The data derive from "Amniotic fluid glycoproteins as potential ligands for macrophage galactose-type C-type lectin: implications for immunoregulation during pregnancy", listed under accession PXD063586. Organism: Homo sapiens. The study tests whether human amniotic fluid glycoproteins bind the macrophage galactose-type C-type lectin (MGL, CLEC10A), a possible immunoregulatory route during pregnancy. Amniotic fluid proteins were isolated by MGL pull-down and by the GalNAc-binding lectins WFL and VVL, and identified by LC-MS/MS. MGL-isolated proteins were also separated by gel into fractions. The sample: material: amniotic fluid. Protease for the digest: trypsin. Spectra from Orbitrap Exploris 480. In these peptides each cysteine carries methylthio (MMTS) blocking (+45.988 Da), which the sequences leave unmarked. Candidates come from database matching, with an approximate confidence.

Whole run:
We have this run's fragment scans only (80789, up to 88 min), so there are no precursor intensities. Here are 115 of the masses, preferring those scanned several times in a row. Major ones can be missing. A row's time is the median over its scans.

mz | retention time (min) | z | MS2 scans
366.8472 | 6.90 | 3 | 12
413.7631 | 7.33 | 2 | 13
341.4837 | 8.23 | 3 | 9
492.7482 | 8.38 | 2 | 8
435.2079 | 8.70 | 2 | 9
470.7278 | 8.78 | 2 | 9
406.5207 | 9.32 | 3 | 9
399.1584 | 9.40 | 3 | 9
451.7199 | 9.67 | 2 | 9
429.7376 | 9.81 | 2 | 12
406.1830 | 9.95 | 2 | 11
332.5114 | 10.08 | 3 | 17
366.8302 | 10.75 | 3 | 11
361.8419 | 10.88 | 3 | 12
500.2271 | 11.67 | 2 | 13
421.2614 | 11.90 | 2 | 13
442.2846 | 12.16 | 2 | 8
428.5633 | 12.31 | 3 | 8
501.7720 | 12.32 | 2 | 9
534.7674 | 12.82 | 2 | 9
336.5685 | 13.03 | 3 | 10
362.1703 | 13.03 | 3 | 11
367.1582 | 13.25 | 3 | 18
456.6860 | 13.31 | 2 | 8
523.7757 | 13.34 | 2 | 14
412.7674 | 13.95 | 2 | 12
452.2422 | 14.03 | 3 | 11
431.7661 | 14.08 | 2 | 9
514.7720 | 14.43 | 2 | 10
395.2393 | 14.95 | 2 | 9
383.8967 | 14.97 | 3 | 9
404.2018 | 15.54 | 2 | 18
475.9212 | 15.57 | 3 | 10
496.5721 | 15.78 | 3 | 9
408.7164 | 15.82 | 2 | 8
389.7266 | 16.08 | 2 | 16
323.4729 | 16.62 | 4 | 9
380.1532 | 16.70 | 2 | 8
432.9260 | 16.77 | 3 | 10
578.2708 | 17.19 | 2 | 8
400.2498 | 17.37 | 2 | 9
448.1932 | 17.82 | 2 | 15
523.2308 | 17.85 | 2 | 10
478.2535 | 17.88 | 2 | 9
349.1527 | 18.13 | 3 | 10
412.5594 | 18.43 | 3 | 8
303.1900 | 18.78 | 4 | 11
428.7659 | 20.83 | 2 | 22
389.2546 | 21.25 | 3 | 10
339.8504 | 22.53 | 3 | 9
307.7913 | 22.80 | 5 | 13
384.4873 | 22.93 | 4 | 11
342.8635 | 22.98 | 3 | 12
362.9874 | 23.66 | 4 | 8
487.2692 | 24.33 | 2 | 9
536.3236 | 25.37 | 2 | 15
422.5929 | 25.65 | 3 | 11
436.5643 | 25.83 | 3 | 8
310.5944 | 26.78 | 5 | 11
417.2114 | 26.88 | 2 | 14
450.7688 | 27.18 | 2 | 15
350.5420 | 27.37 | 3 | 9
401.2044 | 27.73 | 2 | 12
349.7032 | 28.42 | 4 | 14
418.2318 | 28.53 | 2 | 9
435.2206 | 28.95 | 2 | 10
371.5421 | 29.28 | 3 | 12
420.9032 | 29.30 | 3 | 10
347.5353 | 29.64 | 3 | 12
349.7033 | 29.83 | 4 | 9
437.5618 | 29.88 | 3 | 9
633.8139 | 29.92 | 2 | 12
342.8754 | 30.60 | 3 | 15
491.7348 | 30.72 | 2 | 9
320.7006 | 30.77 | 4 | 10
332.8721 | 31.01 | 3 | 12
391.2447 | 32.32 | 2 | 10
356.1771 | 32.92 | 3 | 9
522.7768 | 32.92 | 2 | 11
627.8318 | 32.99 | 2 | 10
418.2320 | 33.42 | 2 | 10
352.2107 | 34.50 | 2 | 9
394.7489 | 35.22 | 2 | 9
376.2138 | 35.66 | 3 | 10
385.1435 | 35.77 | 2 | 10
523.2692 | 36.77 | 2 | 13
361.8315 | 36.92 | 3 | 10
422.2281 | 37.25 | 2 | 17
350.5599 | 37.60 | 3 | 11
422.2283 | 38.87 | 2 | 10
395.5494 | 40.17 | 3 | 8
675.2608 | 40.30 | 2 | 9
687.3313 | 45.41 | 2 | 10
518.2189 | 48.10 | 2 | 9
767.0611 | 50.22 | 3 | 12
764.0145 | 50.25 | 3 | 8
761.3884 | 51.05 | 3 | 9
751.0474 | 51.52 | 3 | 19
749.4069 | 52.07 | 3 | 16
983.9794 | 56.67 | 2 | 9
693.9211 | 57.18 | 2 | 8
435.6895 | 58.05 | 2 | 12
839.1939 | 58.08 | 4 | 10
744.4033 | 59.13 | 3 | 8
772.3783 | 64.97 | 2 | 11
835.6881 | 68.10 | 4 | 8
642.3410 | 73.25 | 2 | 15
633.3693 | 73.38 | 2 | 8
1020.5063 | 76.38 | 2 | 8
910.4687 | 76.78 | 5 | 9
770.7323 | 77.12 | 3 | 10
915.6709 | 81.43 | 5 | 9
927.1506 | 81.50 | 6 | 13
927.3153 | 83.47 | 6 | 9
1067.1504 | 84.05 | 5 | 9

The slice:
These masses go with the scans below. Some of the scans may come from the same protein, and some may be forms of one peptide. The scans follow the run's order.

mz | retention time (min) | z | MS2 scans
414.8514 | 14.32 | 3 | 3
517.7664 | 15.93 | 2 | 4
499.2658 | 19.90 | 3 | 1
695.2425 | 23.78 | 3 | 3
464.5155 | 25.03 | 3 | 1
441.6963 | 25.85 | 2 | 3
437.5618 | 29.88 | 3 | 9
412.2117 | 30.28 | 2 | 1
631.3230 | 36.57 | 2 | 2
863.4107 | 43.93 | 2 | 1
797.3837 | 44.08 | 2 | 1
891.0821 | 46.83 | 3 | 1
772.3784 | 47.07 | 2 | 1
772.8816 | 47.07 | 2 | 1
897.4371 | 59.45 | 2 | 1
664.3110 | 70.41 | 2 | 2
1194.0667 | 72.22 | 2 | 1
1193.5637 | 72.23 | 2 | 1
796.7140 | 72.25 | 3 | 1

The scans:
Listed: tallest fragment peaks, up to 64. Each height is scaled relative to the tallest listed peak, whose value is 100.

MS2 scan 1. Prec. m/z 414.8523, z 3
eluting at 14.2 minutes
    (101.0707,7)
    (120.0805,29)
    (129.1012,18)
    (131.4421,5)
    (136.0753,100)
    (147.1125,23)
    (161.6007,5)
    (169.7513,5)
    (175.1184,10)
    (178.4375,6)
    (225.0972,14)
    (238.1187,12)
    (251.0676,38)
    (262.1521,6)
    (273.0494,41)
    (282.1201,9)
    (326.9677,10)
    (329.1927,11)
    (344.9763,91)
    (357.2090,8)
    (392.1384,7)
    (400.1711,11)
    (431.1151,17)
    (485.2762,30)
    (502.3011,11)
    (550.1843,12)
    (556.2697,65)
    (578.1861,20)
Candidate: SHGCFYQQVK [99%]
Source protein: Alpha-2-macroglobulin (A2M, P01023)
Assignments: 147.1125: y1, 502.3011: y4, 225.0972: b2, 282.1201: b3, 431.1151: b4, 578.1861: b5, 129.1012: y1-H2O, 357.2090: y3-NH3, 485.2762: y4-NH3, 101.0707: imm(Q), 120.0805: imm(F), 136.0753: imm(Y)

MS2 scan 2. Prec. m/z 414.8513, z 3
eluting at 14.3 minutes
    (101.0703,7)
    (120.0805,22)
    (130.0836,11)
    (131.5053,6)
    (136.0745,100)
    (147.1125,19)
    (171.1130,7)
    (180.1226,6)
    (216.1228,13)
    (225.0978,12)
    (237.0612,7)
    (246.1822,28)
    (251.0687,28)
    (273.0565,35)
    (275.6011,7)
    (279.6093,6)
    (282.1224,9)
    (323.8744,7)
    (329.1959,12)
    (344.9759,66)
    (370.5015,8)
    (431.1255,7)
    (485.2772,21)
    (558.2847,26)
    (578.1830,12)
Same precursor as scan 1 and at about the same time. Shared peaks include scan 1's b2, b3, b5 and y1.
Candidate: SHGCFYQQVK [99%]
Source protein: Alpha-2-macroglobulin (A2M, P01023)
Assignments: 147.1125: y1, 246.1822: y2, 225.0978: b2, 282.1224: b3, 578.1830: b5, 485.2772: y4-NH3, 101.0703: imm(Q), 120.0805: imm(F), 136.0745: imm(Y)

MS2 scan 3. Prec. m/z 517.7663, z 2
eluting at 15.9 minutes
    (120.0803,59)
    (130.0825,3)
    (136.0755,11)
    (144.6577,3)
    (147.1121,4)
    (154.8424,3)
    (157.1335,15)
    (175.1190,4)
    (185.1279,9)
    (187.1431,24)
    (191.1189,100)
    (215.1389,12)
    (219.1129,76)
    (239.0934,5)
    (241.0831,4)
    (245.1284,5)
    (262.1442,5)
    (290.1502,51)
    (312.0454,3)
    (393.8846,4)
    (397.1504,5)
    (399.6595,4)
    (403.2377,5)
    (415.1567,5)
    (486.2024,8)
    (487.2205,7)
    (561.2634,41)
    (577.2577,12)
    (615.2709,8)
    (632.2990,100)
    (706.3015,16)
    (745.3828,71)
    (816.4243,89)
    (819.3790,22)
Candidate: AFALAGNQDK [99%]
Source protein: Alpha-2-macroglobulin (A2M, P01023)
Assignments: 147.1121: y1, 262.1442: y2, 561.2634: y5, 632.2990: y6, 745.3828: y7, 816.4243: y8, 219.1129: b2, 290.1502: b3, 403.2377: b4, 487.2205: y4-NH3, 615.2709: y6-NH3, 191.1189: a2, 157.1335: internal AL-CO, 185.1279: internal AL, 415.1567: internal GNQD, 120.0803: imm(F)

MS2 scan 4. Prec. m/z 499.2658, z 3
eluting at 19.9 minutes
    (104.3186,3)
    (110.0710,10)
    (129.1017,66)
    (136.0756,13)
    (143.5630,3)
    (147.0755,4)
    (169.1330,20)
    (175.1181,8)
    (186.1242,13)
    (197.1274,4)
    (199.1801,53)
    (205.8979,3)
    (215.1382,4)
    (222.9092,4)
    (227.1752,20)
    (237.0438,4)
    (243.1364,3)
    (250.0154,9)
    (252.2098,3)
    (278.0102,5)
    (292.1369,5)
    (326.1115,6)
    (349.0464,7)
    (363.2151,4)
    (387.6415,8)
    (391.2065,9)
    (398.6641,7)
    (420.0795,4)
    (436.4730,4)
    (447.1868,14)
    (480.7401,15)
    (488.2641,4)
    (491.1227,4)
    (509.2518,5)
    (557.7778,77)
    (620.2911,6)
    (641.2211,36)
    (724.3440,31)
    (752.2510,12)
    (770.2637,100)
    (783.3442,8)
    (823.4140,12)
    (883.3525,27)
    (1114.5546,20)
Candidate: GKPVPGHVTVSICR [99%]
Source protein: Alpha-2-macroglobulin (A2M, P01023)
Assignments: 175.1181: y1, 724.3440: y6, 823.4140: y7, 480.7401: y8++, 509.2518: y9++, 1114.5546: y10, 557.7778: y10++, 186.1242: b2, 391.2065: internal VPGH, 488.2641: internal PVPGH, 110.0710: imm(H)

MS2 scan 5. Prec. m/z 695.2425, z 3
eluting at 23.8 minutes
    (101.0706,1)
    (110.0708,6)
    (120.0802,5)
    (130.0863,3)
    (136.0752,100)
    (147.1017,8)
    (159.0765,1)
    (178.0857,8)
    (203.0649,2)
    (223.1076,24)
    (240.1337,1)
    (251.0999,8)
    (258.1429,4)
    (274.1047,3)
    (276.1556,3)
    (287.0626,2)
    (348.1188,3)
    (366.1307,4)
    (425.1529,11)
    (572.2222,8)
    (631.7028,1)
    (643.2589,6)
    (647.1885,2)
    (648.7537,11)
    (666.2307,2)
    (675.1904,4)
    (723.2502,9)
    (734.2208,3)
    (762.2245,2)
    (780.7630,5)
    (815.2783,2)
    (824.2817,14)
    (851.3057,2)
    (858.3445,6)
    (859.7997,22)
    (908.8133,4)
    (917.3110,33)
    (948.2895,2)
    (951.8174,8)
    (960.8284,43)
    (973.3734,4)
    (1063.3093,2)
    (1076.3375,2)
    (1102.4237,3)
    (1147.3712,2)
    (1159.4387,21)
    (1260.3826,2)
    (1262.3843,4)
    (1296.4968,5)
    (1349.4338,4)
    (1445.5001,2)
Candidate: YSDASDCHGEDSQAFCEK [99%]
Source protein: Alpha-2-macroglobulin (A2M, P01023)
Assignments: 276.1556: y2, 425.1529: y3, 572.2222: y4, 643.2589: y5, 858.3445: y7, 973.3734: y8, 1102.4237: y9, 1159.4387: y10, 1296.4968: y11, 648.7537: y11++, 1445.5001: y12, 723.2502: y12++, 780.7630: y13++, 824.2817: y14++, 859.7997: y15++, 917.3110: y16++, 960.8284: y17++, 251.0999: b2, 366.1307: b3, 130.0863: y1-NH3, 258.1429: y2-H2O, 815.2783: y14-H2O++, 951.8174: y17-H2O++, 348.1188: b3-H2O, 223.1076: a2, 159.0765: internal AS, 203.0649: internal SD, 274.1047: internal SDA, 287.0626: internal CH, 101.0706: imm(Q), 110.0708: imm(H), 120.0802: imm(F), 136.0752: imm(Y)

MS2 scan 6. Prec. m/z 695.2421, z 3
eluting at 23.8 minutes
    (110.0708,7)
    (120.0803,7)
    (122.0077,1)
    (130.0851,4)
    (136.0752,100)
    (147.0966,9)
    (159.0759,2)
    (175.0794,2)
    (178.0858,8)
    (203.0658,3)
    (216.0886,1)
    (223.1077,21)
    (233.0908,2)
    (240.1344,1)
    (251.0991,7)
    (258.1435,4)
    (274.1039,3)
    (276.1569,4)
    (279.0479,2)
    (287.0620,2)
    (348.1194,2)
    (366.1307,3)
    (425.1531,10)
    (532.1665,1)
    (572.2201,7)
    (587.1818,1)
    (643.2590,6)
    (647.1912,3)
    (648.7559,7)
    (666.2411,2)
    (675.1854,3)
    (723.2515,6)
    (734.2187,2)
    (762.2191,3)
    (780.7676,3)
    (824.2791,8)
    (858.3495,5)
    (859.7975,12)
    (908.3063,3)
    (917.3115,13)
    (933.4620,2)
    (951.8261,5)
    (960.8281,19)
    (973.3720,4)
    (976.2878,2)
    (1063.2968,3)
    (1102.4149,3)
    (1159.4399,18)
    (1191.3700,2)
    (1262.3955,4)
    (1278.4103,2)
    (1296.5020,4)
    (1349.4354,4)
Same precursor as scan 5 and at about the same time. Shared peaks include scan 5's y11, y11++, y12++, y13++, y14++, y15++, y16++ and y17++.
Candidate: YSDASDCHGEDSQAFCEK [99%]
Source protein: Alpha-2-macroglobulin (A2M, P01023)
Assignments: 276.1569: y2, 425.1531: y3, 572.2201: y4, 643.2590: y5, 858.3495: y7, 973.3720: y8, 1102.4149: y9, 1159.4399: y10, 1296.5020: y11, 648.7559: y11++, 723.2515: y12++, 780.7676: y13++, 824.2791: y14++, 859.7975: y15++, 917.3115: y16++, 960.8281: y17++, 251.0991: b2, 366.1307: b3, 130.0851: y1-NH3, 258.1435: y2-H2O, 908.3063: y16-H2O++, 951.8261: y17-H2O++, 233.0908: b2-H2O, 348.1194: b3-H2O, 223.1077: a2, 159.0759: internal AS, 203.0658: internal SD, 274.1039: internal SDA, 279.0479: internal CE, 287.0620: internal CH, 110.0708: imm(H), 120.0803: imm(F), 136.0752: imm(Y)

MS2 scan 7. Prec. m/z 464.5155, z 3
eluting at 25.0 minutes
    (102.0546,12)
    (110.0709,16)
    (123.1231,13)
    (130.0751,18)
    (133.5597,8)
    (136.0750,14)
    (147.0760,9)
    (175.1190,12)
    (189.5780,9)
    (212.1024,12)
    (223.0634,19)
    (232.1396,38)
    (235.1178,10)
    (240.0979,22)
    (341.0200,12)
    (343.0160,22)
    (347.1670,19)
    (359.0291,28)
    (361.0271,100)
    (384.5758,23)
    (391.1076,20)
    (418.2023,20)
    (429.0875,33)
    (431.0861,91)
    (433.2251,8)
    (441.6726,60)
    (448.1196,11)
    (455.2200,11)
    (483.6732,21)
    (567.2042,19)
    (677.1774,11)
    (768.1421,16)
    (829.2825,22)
Candidate: EQAPHCICAN[+0.9840]GR [99%]
Source protein: Alpha-2-macroglobulin (A2M, P01023)
Assignments: 175.1190: y1, 232.1396: y2, 347.1670: y3, 418.2023: y4, 567.2042: y5, 829.2825: y7, 483.6732: y8++, 240.0979: b2-H2O, 102.0546: a1, 110.0709: imm(H)

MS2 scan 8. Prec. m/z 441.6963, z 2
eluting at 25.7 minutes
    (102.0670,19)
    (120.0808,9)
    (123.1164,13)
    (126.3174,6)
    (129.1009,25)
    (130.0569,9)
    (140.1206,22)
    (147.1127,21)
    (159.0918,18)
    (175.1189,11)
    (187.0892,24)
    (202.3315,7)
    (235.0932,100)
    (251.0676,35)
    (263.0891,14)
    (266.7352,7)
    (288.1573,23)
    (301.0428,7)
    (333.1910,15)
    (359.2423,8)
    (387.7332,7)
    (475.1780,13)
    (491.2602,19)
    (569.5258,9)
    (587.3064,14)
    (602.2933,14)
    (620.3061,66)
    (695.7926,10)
Candidate: CLESAWK [95%]
Source protein: Alpha-2-macroglobulin (A2M, P01023)
Assignments: 147.1127: y1, 333.1910: y2, 491.2602: y4, 620.3061: y5, 263.0891: b2, 129.1009: y1-H2O, 602.2933: y5-H2O, 235.0932: a2, 159.0918: imm(W)

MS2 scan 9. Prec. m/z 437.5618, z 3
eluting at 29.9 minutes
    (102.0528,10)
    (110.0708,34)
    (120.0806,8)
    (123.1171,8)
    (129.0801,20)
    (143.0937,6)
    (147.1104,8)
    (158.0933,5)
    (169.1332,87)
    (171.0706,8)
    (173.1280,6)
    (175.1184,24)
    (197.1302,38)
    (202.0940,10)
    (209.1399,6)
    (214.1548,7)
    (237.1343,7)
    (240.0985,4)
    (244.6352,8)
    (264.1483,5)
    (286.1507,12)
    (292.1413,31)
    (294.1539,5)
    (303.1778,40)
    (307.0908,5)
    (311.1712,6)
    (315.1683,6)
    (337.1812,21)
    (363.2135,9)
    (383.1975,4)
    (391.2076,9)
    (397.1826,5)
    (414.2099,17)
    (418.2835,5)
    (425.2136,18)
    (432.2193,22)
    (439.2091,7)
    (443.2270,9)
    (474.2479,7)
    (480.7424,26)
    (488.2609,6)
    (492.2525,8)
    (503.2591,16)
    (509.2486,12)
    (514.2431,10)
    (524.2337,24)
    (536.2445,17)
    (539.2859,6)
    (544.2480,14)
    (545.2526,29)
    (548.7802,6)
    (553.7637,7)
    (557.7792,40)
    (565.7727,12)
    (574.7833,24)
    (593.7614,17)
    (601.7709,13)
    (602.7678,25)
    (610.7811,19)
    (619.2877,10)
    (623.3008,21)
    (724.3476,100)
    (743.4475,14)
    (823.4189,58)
Relative to scan 4, the neutral mass is about 185.11 Da lighter. The peaks in common include that scan's y1, y6, y7, y8++, y9++ and y10++.
Candidate: PVPGHVTVSICR [99%]
Source protein: Alpha-2-macroglobulin (A2M, P01023)
Assignments: 175.1184: y1, 524.2337: y4, 623.3008: y5, 724.3476: y6, 823.4189: y7, 480.7424: y8++, 509.2486: y9++, 557.7792: y10++, 197.1302: b2, 488.2609: b5, 244.6352: b5++, 158.0933: y1-NH3, 307.0908: y2-NH3, 548.7802: y10-H2O++, 169.1332: a2, 209.1399: internal HV-CO, 237.1343: internal HV, 292.1413: internal PGH, 294.1539: internal GHV, 391.2076: internal VPGH, 110.0708: imm(H)

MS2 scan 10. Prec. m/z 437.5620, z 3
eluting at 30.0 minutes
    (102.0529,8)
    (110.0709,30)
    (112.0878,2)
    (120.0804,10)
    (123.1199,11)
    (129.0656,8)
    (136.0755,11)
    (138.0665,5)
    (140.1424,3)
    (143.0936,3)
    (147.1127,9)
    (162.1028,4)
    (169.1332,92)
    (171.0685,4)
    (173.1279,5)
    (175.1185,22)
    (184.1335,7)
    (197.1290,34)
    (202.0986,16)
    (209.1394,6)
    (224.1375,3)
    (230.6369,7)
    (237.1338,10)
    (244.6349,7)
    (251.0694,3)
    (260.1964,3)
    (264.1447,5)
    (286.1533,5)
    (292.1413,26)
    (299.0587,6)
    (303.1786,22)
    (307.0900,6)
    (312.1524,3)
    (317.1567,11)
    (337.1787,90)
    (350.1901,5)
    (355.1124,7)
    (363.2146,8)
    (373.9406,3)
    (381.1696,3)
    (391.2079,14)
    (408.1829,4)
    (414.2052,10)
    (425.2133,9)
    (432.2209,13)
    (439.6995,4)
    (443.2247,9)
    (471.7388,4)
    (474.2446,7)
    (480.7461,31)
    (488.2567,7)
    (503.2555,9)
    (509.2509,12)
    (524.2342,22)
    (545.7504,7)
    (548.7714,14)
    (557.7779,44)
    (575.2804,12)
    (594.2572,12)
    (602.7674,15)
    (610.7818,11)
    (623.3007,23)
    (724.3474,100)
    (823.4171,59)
Same precursor as scan 9 and at about the same time. Shared peaks include that scan's y1, y4, y5, y6, y7, y8++, y9++ and y10++.
Candidate: PVPGHVTVSICR [99%]
Source protein: Alpha-2-macroglobulin (A2M, P01023)
Assignments: 175.1185: y1, 524.2342: y4, 623.3007: y5, 312.1524: y5++, 724.3474: y6, 823.4171: y7, 480.7461: y8++, 509.2509: y9++, 557.7779: y10++, 197.1290: b2, 488.2567: b5, 244.6349: b5++, 307.0900: y2-NH3, 471.7388: y8-H2O++, 548.7714: y10-H2O++, 169.1332: a2, 209.1394: internal HV-CO, 237.1338: internal HV, 292.1413: internal PGH, 391.2079: internal VPGH, 110.0709: imm(H), 112.0878: imm(R-NH3)

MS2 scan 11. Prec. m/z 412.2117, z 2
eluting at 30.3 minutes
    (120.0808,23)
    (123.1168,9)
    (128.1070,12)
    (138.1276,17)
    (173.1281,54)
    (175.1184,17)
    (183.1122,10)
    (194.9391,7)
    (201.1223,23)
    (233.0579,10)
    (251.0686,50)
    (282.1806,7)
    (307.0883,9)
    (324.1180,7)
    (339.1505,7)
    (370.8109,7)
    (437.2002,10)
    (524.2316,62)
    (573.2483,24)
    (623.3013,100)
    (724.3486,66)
Relative to scan 9, this peptide measures about 487.25 Da lighter. Recurring here: scan 9's y1, y4, y5 and y6.
Candidate: VTVSICR [99%]
Source protein: Alpha-2-macroglobulin (A2M, P01023)
Assignments: 175.1184: y1, 324.1180: y2, 437.2002: y3, 524.2316: y4, 623.3013: y5, 724.3486: y6, 201.1223: b2, 307.0883: y2-NH3, 183.1122: b2-H2O, 282.1806: b3-H2O, 173.1281: a2

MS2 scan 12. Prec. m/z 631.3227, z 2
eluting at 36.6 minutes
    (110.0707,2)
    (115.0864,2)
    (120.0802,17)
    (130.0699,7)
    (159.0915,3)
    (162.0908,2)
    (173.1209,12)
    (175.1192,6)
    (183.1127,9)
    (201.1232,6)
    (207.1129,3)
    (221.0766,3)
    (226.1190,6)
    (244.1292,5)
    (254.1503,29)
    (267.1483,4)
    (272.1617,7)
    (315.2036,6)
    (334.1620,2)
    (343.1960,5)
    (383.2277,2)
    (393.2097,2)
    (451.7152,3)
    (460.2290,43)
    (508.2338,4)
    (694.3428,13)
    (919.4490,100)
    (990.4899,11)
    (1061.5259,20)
Candidate: VTAAPQSVCALR [99%]
Source protein: Alpha-2-macroglobulin (A2M, P01023)
Assignments: 175.1192: y1, 508.2338: y4, 694.3428: y6, 919.4490: y8, 460.2290: y8++, 990.4899: y9, 1061.5259: y10, 201.1232: b2, 272.1617: b3, 343.1960: b4, 451.7152: y8-NH3++, 183.1127: b2-H2O, 254.1503: b3-H2O, 315.2036: a4, 226.1190: internal PQ, 244.1292: internal TAA

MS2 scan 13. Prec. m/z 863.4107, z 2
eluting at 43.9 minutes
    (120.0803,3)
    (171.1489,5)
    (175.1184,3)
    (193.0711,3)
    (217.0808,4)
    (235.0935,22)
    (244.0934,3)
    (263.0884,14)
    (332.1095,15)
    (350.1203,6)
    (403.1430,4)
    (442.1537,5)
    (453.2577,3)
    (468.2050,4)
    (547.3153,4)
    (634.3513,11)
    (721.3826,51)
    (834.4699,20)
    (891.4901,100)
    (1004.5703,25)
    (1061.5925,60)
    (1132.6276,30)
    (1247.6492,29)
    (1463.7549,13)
Candidate: CLSEDAGLGISSTASLR [99%]
Source protein: Alpha-2-macroglobulin (A2M, P01023) (or a close relative)
Assignments: 175.1184: y1, 547.3153: y5, 634.3513: y6, 721.3826: y7, 834.4699: y8, 891.4901: y9, 1004.5703: y10, 1061.5925: y11, 1132.6276: y12, 1247.6492: y13, 263.0884: b2, 350.1203: b3, 332.1095: b3-H2O, 235.0935: a2, 217.0808: internal SE, 244.0934: internal DAG, 403.1430: internal SEDA

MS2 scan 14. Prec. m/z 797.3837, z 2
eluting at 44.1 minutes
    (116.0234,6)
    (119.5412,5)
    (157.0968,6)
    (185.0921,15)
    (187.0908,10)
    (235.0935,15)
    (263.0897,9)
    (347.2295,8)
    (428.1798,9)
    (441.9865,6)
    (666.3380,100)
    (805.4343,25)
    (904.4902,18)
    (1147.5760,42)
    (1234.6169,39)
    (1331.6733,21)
Candidate: LCPSGGEVSEELSLK [90%]
Source protein: Alpha-2-macroglobulin (A2M, P01023)
Assignments: 347.2295: y3, 805.4343: y7, 904.4902: y8, 1147.5760: y11, 1234.6169: y12, 1331.6733: y13, 666.3380: y13++, 263.0897: b2, 235.0935: a2, 157.0968: internal PS-CO, 185.0921: internal PS, 428.1798: internal PSGGE

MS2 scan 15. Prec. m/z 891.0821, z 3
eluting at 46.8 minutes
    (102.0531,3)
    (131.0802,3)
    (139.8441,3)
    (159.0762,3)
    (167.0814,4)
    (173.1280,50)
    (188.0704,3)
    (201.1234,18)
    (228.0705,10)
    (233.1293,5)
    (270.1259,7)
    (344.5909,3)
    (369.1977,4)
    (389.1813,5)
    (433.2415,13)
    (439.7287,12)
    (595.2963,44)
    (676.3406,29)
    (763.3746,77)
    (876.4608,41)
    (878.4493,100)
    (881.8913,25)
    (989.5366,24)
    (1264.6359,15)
Candidate: TVSAEALESQELCGTEVPSVPEHGR [60%]
Source protein: Alpha-2-macroglobulin (A2M, P01023), if the peptide is right
Assignments: 369.1977: y3, 595.2963: y5, 878.4493: y8, 439.7287: y8++, 1264.6359: y12, 201.1234: b2, 173.1280: a2, 131.0802: internal SA-CO, 159.0762: internal SA

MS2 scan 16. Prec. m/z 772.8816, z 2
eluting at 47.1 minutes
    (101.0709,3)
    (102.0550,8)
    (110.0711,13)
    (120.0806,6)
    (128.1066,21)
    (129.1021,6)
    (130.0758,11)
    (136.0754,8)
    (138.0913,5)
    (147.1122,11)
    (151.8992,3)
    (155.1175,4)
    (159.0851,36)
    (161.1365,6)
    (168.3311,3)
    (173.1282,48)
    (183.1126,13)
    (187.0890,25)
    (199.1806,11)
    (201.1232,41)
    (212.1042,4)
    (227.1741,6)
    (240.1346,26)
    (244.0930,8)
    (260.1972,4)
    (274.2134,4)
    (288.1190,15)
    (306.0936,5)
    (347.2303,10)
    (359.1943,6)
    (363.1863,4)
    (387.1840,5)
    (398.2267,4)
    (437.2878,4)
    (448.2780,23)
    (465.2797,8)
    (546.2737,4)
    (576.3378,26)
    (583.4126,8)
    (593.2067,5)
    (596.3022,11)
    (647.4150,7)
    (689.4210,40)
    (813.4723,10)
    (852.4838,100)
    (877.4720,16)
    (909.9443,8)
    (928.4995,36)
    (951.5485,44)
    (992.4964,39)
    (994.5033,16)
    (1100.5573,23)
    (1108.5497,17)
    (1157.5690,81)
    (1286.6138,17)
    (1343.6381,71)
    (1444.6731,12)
Candidate: VTGEGCVYLQTSLK as its M+1 isotope [99%]
Source protein: Alpha-2-macroglobulin (A2M, P01023)
Assignments: 147.1122: y1, 260.1972: y2, 347.2303: y3, 448.2780: y4, 576.3378: y5, 689.4210: y6, 852.4838: y7, 951.5485: y8, 1100.5573: y9, 1157.5690: y10, 1286.6138: y11, 1343.6381: y12, 1444.6731: y13, 201.1232: b2, 387.1840: b4, 593.2067: b6, 129.1021: y1-H2O, 183.1126: b2-H2O, 240.1346: b3-H2O, 173.1282: a2, 359.1943: a4, 244.0930: internal GEG, 288.1190: internal TGE, 306.0936: internal GCV, 101.0709: imm(Q), 102.0550: imm(E), 136.0754: imm(Y)

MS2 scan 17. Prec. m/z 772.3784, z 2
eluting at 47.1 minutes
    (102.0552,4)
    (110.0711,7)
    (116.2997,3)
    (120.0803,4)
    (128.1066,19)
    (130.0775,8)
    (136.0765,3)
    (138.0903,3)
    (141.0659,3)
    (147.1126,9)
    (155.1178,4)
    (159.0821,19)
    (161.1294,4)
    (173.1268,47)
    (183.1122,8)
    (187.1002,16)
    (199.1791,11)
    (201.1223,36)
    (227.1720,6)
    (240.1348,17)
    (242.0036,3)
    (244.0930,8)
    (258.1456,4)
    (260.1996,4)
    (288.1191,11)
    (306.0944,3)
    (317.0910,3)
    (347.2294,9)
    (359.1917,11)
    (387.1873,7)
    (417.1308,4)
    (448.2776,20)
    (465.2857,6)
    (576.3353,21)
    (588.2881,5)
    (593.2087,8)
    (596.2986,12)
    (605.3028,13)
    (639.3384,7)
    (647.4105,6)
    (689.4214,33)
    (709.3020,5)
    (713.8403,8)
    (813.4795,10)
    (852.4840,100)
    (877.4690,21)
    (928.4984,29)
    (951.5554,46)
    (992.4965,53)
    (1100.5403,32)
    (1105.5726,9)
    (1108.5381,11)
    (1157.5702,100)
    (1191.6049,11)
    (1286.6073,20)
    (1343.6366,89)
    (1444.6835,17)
Candidate: VTGEGCVYLQTSLK [99%]
Source protein: Alpha-2-macroglobulin (A2M, P01023)
Assignments: 147.1126: y1, 260.1996: y2, 347.2294: y3, 448.2776: y4, 576.3353: y5, 689.4214: y6, 852.4840: y7, 951.5554: y8, 1100.5403: y9, 1157.5702: y10, 1286.6073: y11, 1343.6366: y12, 1444.6835: y13, 201.1223: b2, 258.1456: b3, 387.1873: b4, 593.2087: b6, 713.8403: y13-H2O++, 183.1122: b2-H2O, 240.1348: b3-H2O, 173.1268: a2, 359.1917: a4, 244.0930: internal GEG, 288.1191: internal TGE, 306.0944: internal GCV, 102.0552: imm(E), 136.0765: imm(Y)

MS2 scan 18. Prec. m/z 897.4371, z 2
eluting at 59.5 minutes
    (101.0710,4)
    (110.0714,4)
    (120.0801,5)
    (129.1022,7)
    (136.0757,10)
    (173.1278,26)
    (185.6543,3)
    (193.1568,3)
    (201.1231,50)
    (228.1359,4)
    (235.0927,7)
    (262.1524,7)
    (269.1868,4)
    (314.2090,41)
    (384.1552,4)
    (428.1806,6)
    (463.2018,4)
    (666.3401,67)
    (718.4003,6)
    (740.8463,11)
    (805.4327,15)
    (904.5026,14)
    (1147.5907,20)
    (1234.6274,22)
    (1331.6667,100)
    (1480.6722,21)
Compared with scan 14, the neutral mass is about 200.11 Da heavier. Recurring here: that scan's y7, y8, y11, y12, y13 and y13++. Shifted by that mass: scan 14's b2 to 463.2018 (b4 here).
Candidate: SLLCPSGGEVSEELSLK [99%]
Source protein: Alpha-2-macroglobulin (A2M, P01023)
Assignments: 718.4003: y6, 805.4327: y7, 904.5026: y8, 1147.5907: y11, 1234.6274: y12, 1331.6667: y13, 666.3401: y13++, 1480.6722: y14, 740.8463: y14++, 201.1231: b2, 314.2090: b3, 463.2018: b4, 129.1022: y1-H2O, 173.1278: a2, 428.1806: internal PSGGE

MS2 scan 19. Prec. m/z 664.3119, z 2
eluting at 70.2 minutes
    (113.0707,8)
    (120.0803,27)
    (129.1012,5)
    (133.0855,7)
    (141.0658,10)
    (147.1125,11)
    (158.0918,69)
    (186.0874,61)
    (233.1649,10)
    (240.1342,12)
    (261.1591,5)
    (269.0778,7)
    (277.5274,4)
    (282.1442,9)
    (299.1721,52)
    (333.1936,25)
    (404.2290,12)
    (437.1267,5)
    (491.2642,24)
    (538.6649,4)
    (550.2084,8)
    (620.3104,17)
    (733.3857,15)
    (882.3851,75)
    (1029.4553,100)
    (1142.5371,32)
Relative to scan 8, this peptide measures about 445.23 Da heavier. Recurring here: scan 8's y1, y2, y4 and y5.
Candidate: NALFCLESAWK [99%]
Source protein: Alpha-2-macroglobulin (A2M, P01023)
Assignments: 147.1125: y1, 333.1936: y2, 404.2290: y3, 491.2642: y4, 620.3104: y5, 733.3857: y6, 882.3851: y7, 1029.4553: y8, 1142.5371: y9, 186.0874: b2, 299.1721: b3, 129.1012: y1-H2O, 282.1442: b3-NH3, 158.0918: a2, 233.1649: internal LF-CO, 261.1591: internal LF, 120.0803: imm(F)

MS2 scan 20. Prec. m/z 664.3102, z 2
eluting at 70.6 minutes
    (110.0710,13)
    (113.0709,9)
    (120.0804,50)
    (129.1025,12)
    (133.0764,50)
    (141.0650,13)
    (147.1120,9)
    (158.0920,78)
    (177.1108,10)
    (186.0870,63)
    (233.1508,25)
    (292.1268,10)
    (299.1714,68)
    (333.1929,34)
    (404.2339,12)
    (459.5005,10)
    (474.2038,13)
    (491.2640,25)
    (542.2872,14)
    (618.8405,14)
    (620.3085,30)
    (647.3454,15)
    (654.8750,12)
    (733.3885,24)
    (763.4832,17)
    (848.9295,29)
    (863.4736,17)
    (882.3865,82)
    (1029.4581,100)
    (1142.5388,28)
The same precursor as scan 19 and at about the same time. Shared peaks include that scan's y2, y3, y4, y5, y6, y7, y8 and y9.
Candidate: NALFCLESAWK [99%]
Source protein: Alpha-2-macroglobulin (A2M, P01023)
Assignments: 147.1120: y1, 333.1929: y2, 404.2339: y3, 491.2640: y4, 620.3085: y5, 733.3885: y6, 882.3865: y7, 1029.4581: y8, 1142.5388: y9, 186.0870: b2, 299.1714: b3, 129.1025: y1-H2O, 158.0920: a2, 120.0804: imm(F)

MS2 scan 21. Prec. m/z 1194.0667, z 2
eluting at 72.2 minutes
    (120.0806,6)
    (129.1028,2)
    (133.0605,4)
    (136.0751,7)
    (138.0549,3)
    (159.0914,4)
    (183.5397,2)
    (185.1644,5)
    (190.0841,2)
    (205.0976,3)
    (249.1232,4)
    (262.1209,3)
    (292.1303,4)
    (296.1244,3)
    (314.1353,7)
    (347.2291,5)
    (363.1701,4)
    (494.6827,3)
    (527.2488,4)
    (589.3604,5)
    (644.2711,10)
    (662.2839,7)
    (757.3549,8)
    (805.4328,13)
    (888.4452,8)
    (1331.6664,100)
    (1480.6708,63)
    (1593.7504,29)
Candidate: ETTFNSLLCPSGGEVSEELSLK as its M+1 isotope [90%]
Source protein: Alpha-2-macroglobulin (A2M, P01023)
Assignments: 347.2291: y3, 589.3604: y5, 805.4328: y7, 1331.6664: y13, 1480.6708: y14, 1593.7504: y15, 129.1028: y1-H2O, 314.1353: b3-H2O, 662.2839: b6-H2O, 888.4452: b8-H2O, 249.1232: internal TF, 262.1209: internal FN, 363.1701: internal TFN, 527.2488: internal PSGGEV, 120.0806: imm(F)

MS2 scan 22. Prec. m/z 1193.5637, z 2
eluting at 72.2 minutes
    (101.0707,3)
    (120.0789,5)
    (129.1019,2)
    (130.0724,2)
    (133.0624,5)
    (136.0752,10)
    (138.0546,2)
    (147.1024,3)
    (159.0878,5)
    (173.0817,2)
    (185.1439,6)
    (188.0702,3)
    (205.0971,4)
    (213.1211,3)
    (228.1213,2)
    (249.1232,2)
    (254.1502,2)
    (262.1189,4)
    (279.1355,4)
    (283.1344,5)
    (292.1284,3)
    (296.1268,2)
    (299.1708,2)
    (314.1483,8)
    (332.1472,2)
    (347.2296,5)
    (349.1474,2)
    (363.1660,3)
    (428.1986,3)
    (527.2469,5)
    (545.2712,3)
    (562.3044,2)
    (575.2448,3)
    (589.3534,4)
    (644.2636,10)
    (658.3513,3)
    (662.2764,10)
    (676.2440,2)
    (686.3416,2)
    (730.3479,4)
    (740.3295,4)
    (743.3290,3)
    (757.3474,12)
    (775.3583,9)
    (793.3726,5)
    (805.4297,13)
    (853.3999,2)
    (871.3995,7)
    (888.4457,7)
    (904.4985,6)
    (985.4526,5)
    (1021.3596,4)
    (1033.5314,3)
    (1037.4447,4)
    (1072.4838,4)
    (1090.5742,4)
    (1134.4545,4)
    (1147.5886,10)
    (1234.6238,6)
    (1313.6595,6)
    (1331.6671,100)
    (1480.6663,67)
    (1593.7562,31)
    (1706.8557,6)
Against scan 18, the neutral mass is about 592.25 Da heavier. The peaks in common include that scan's y7, y8, y11, y12, y13 and y14. Moved by the same mass: scan 18's b2 to 793.3726 (b7 here).
Candidate: ETTFNSLLCPSGGEVSEELSLK [99%]
Source protein: Alpha-2-macroglobulin (A2M, P01023)
Assignments: 347.2296: y3, 589.3534: y5, 805.4297: y7, 904.4985: y8, 1033.5314: y9, 1090.5742: y10, 1147.5886: y11, 1234.6238: y12, 1331.6671: y13, 1480.6663: y14, 1593.7562: y15, 1706.8557: y16, 332.1472: b3, 793.3726: b7, 129.1019: y1-H2O, 1313.6595: y13-H2O, 575.2448: b5-H2O, 662.2764: b6-H2O, 775.3583: b7-H2O, 888.4457: b8-H2O, 1037.4447: b9-H2O, 249.1232: internal TF, 262.1189: internal FN, 363.1660: internal TFN, 527.2469: internal PSGGEV, 120.0789: imm(F)

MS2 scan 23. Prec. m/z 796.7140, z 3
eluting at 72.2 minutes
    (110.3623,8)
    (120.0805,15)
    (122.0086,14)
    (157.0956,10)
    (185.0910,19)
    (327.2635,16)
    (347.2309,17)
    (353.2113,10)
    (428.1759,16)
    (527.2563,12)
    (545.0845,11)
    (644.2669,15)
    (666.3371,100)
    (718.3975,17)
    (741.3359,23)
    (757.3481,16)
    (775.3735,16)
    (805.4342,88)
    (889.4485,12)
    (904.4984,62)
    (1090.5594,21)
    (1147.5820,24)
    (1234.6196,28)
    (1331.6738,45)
Candidate: ETTFNSLLCPSGGEVSEELSLK as its M+2 isotope [90%]
Source protein: Alpha-2-macroglobulin (A2M, P01023)
Assignments: 347.2309: y3, 718.3975: y6, 805.4342: y7, 904.4984: y8, 1090.5594: y10, 1147.5820: y11, 1234.6196: y12, 1331.6738: y13, 666.3371: y13++, 775.3735: b7-H2O, 157.0956: internal PS-CO, 185.0910: internal PS, 428.1759: internal PSGGE, 120.0805: imm(F)

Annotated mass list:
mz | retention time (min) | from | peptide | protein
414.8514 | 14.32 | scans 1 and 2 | SHGCFYQQVK | A2M
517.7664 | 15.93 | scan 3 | AFALAGNQDK | A2M
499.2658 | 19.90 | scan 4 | GKPVPGHVTVSICR | A2M
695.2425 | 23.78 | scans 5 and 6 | YSDASDCHGEDSQAFCEK | A2M
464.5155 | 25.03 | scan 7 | EQAPHCICAN[+0.9840]GR | A2M
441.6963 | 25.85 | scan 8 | CLESAWK | A2M
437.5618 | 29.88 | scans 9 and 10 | PVPGHVTVSICR | A2M
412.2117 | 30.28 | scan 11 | VTVSICR | A2M
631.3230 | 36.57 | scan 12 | VTAAPQSVCALR | A2M
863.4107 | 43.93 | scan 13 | CLSEDAGLGISSTASLR | A2M (or a close relative)
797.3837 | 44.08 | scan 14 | LCPSGGEVSEELSLK | A2M
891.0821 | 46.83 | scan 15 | TVSAEALESQELCGTEVPSVPEHGR (uncertain) | A2M, if the peptide is right
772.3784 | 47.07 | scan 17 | VTGEGCVYLQTSLK | A2M
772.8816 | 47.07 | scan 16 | VTGEGCVYLQTSLK as its M+1 isotope | A2M
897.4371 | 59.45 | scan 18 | SLLCPSGGEVSEELSLK | A2M
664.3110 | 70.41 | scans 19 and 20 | NALFCLESAWK | A2M
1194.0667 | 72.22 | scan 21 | ETTFNSLLCPSGGEVSEELSLK as its M+1 isotope | A2M
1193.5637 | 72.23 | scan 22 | ETTFNSLLCPSGGEVSEELSLK | A2M
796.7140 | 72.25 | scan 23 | ETTFNSLLCPSGGEVSEELSLK as its M+2 isotope | A2M

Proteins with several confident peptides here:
- Scans 1, 2, 3, 4, 5, 6, 7, 8, 9, 10, 11, 12, 13, 14, 16, 17, 18, 19, 20, 21, 22 and 23: 15 peptides of Alpha-2-macroglobulin (A2M, P01023). These scans cover residues 257-270, 272-289, 296-305, 587-598, 771-787, 842-853, 913-934, 1123-1133, 1153-1162 and 1316-1329 of its 1474 residues. 1 of the peptides could also come from a close relative. Scan 15 may belong here too.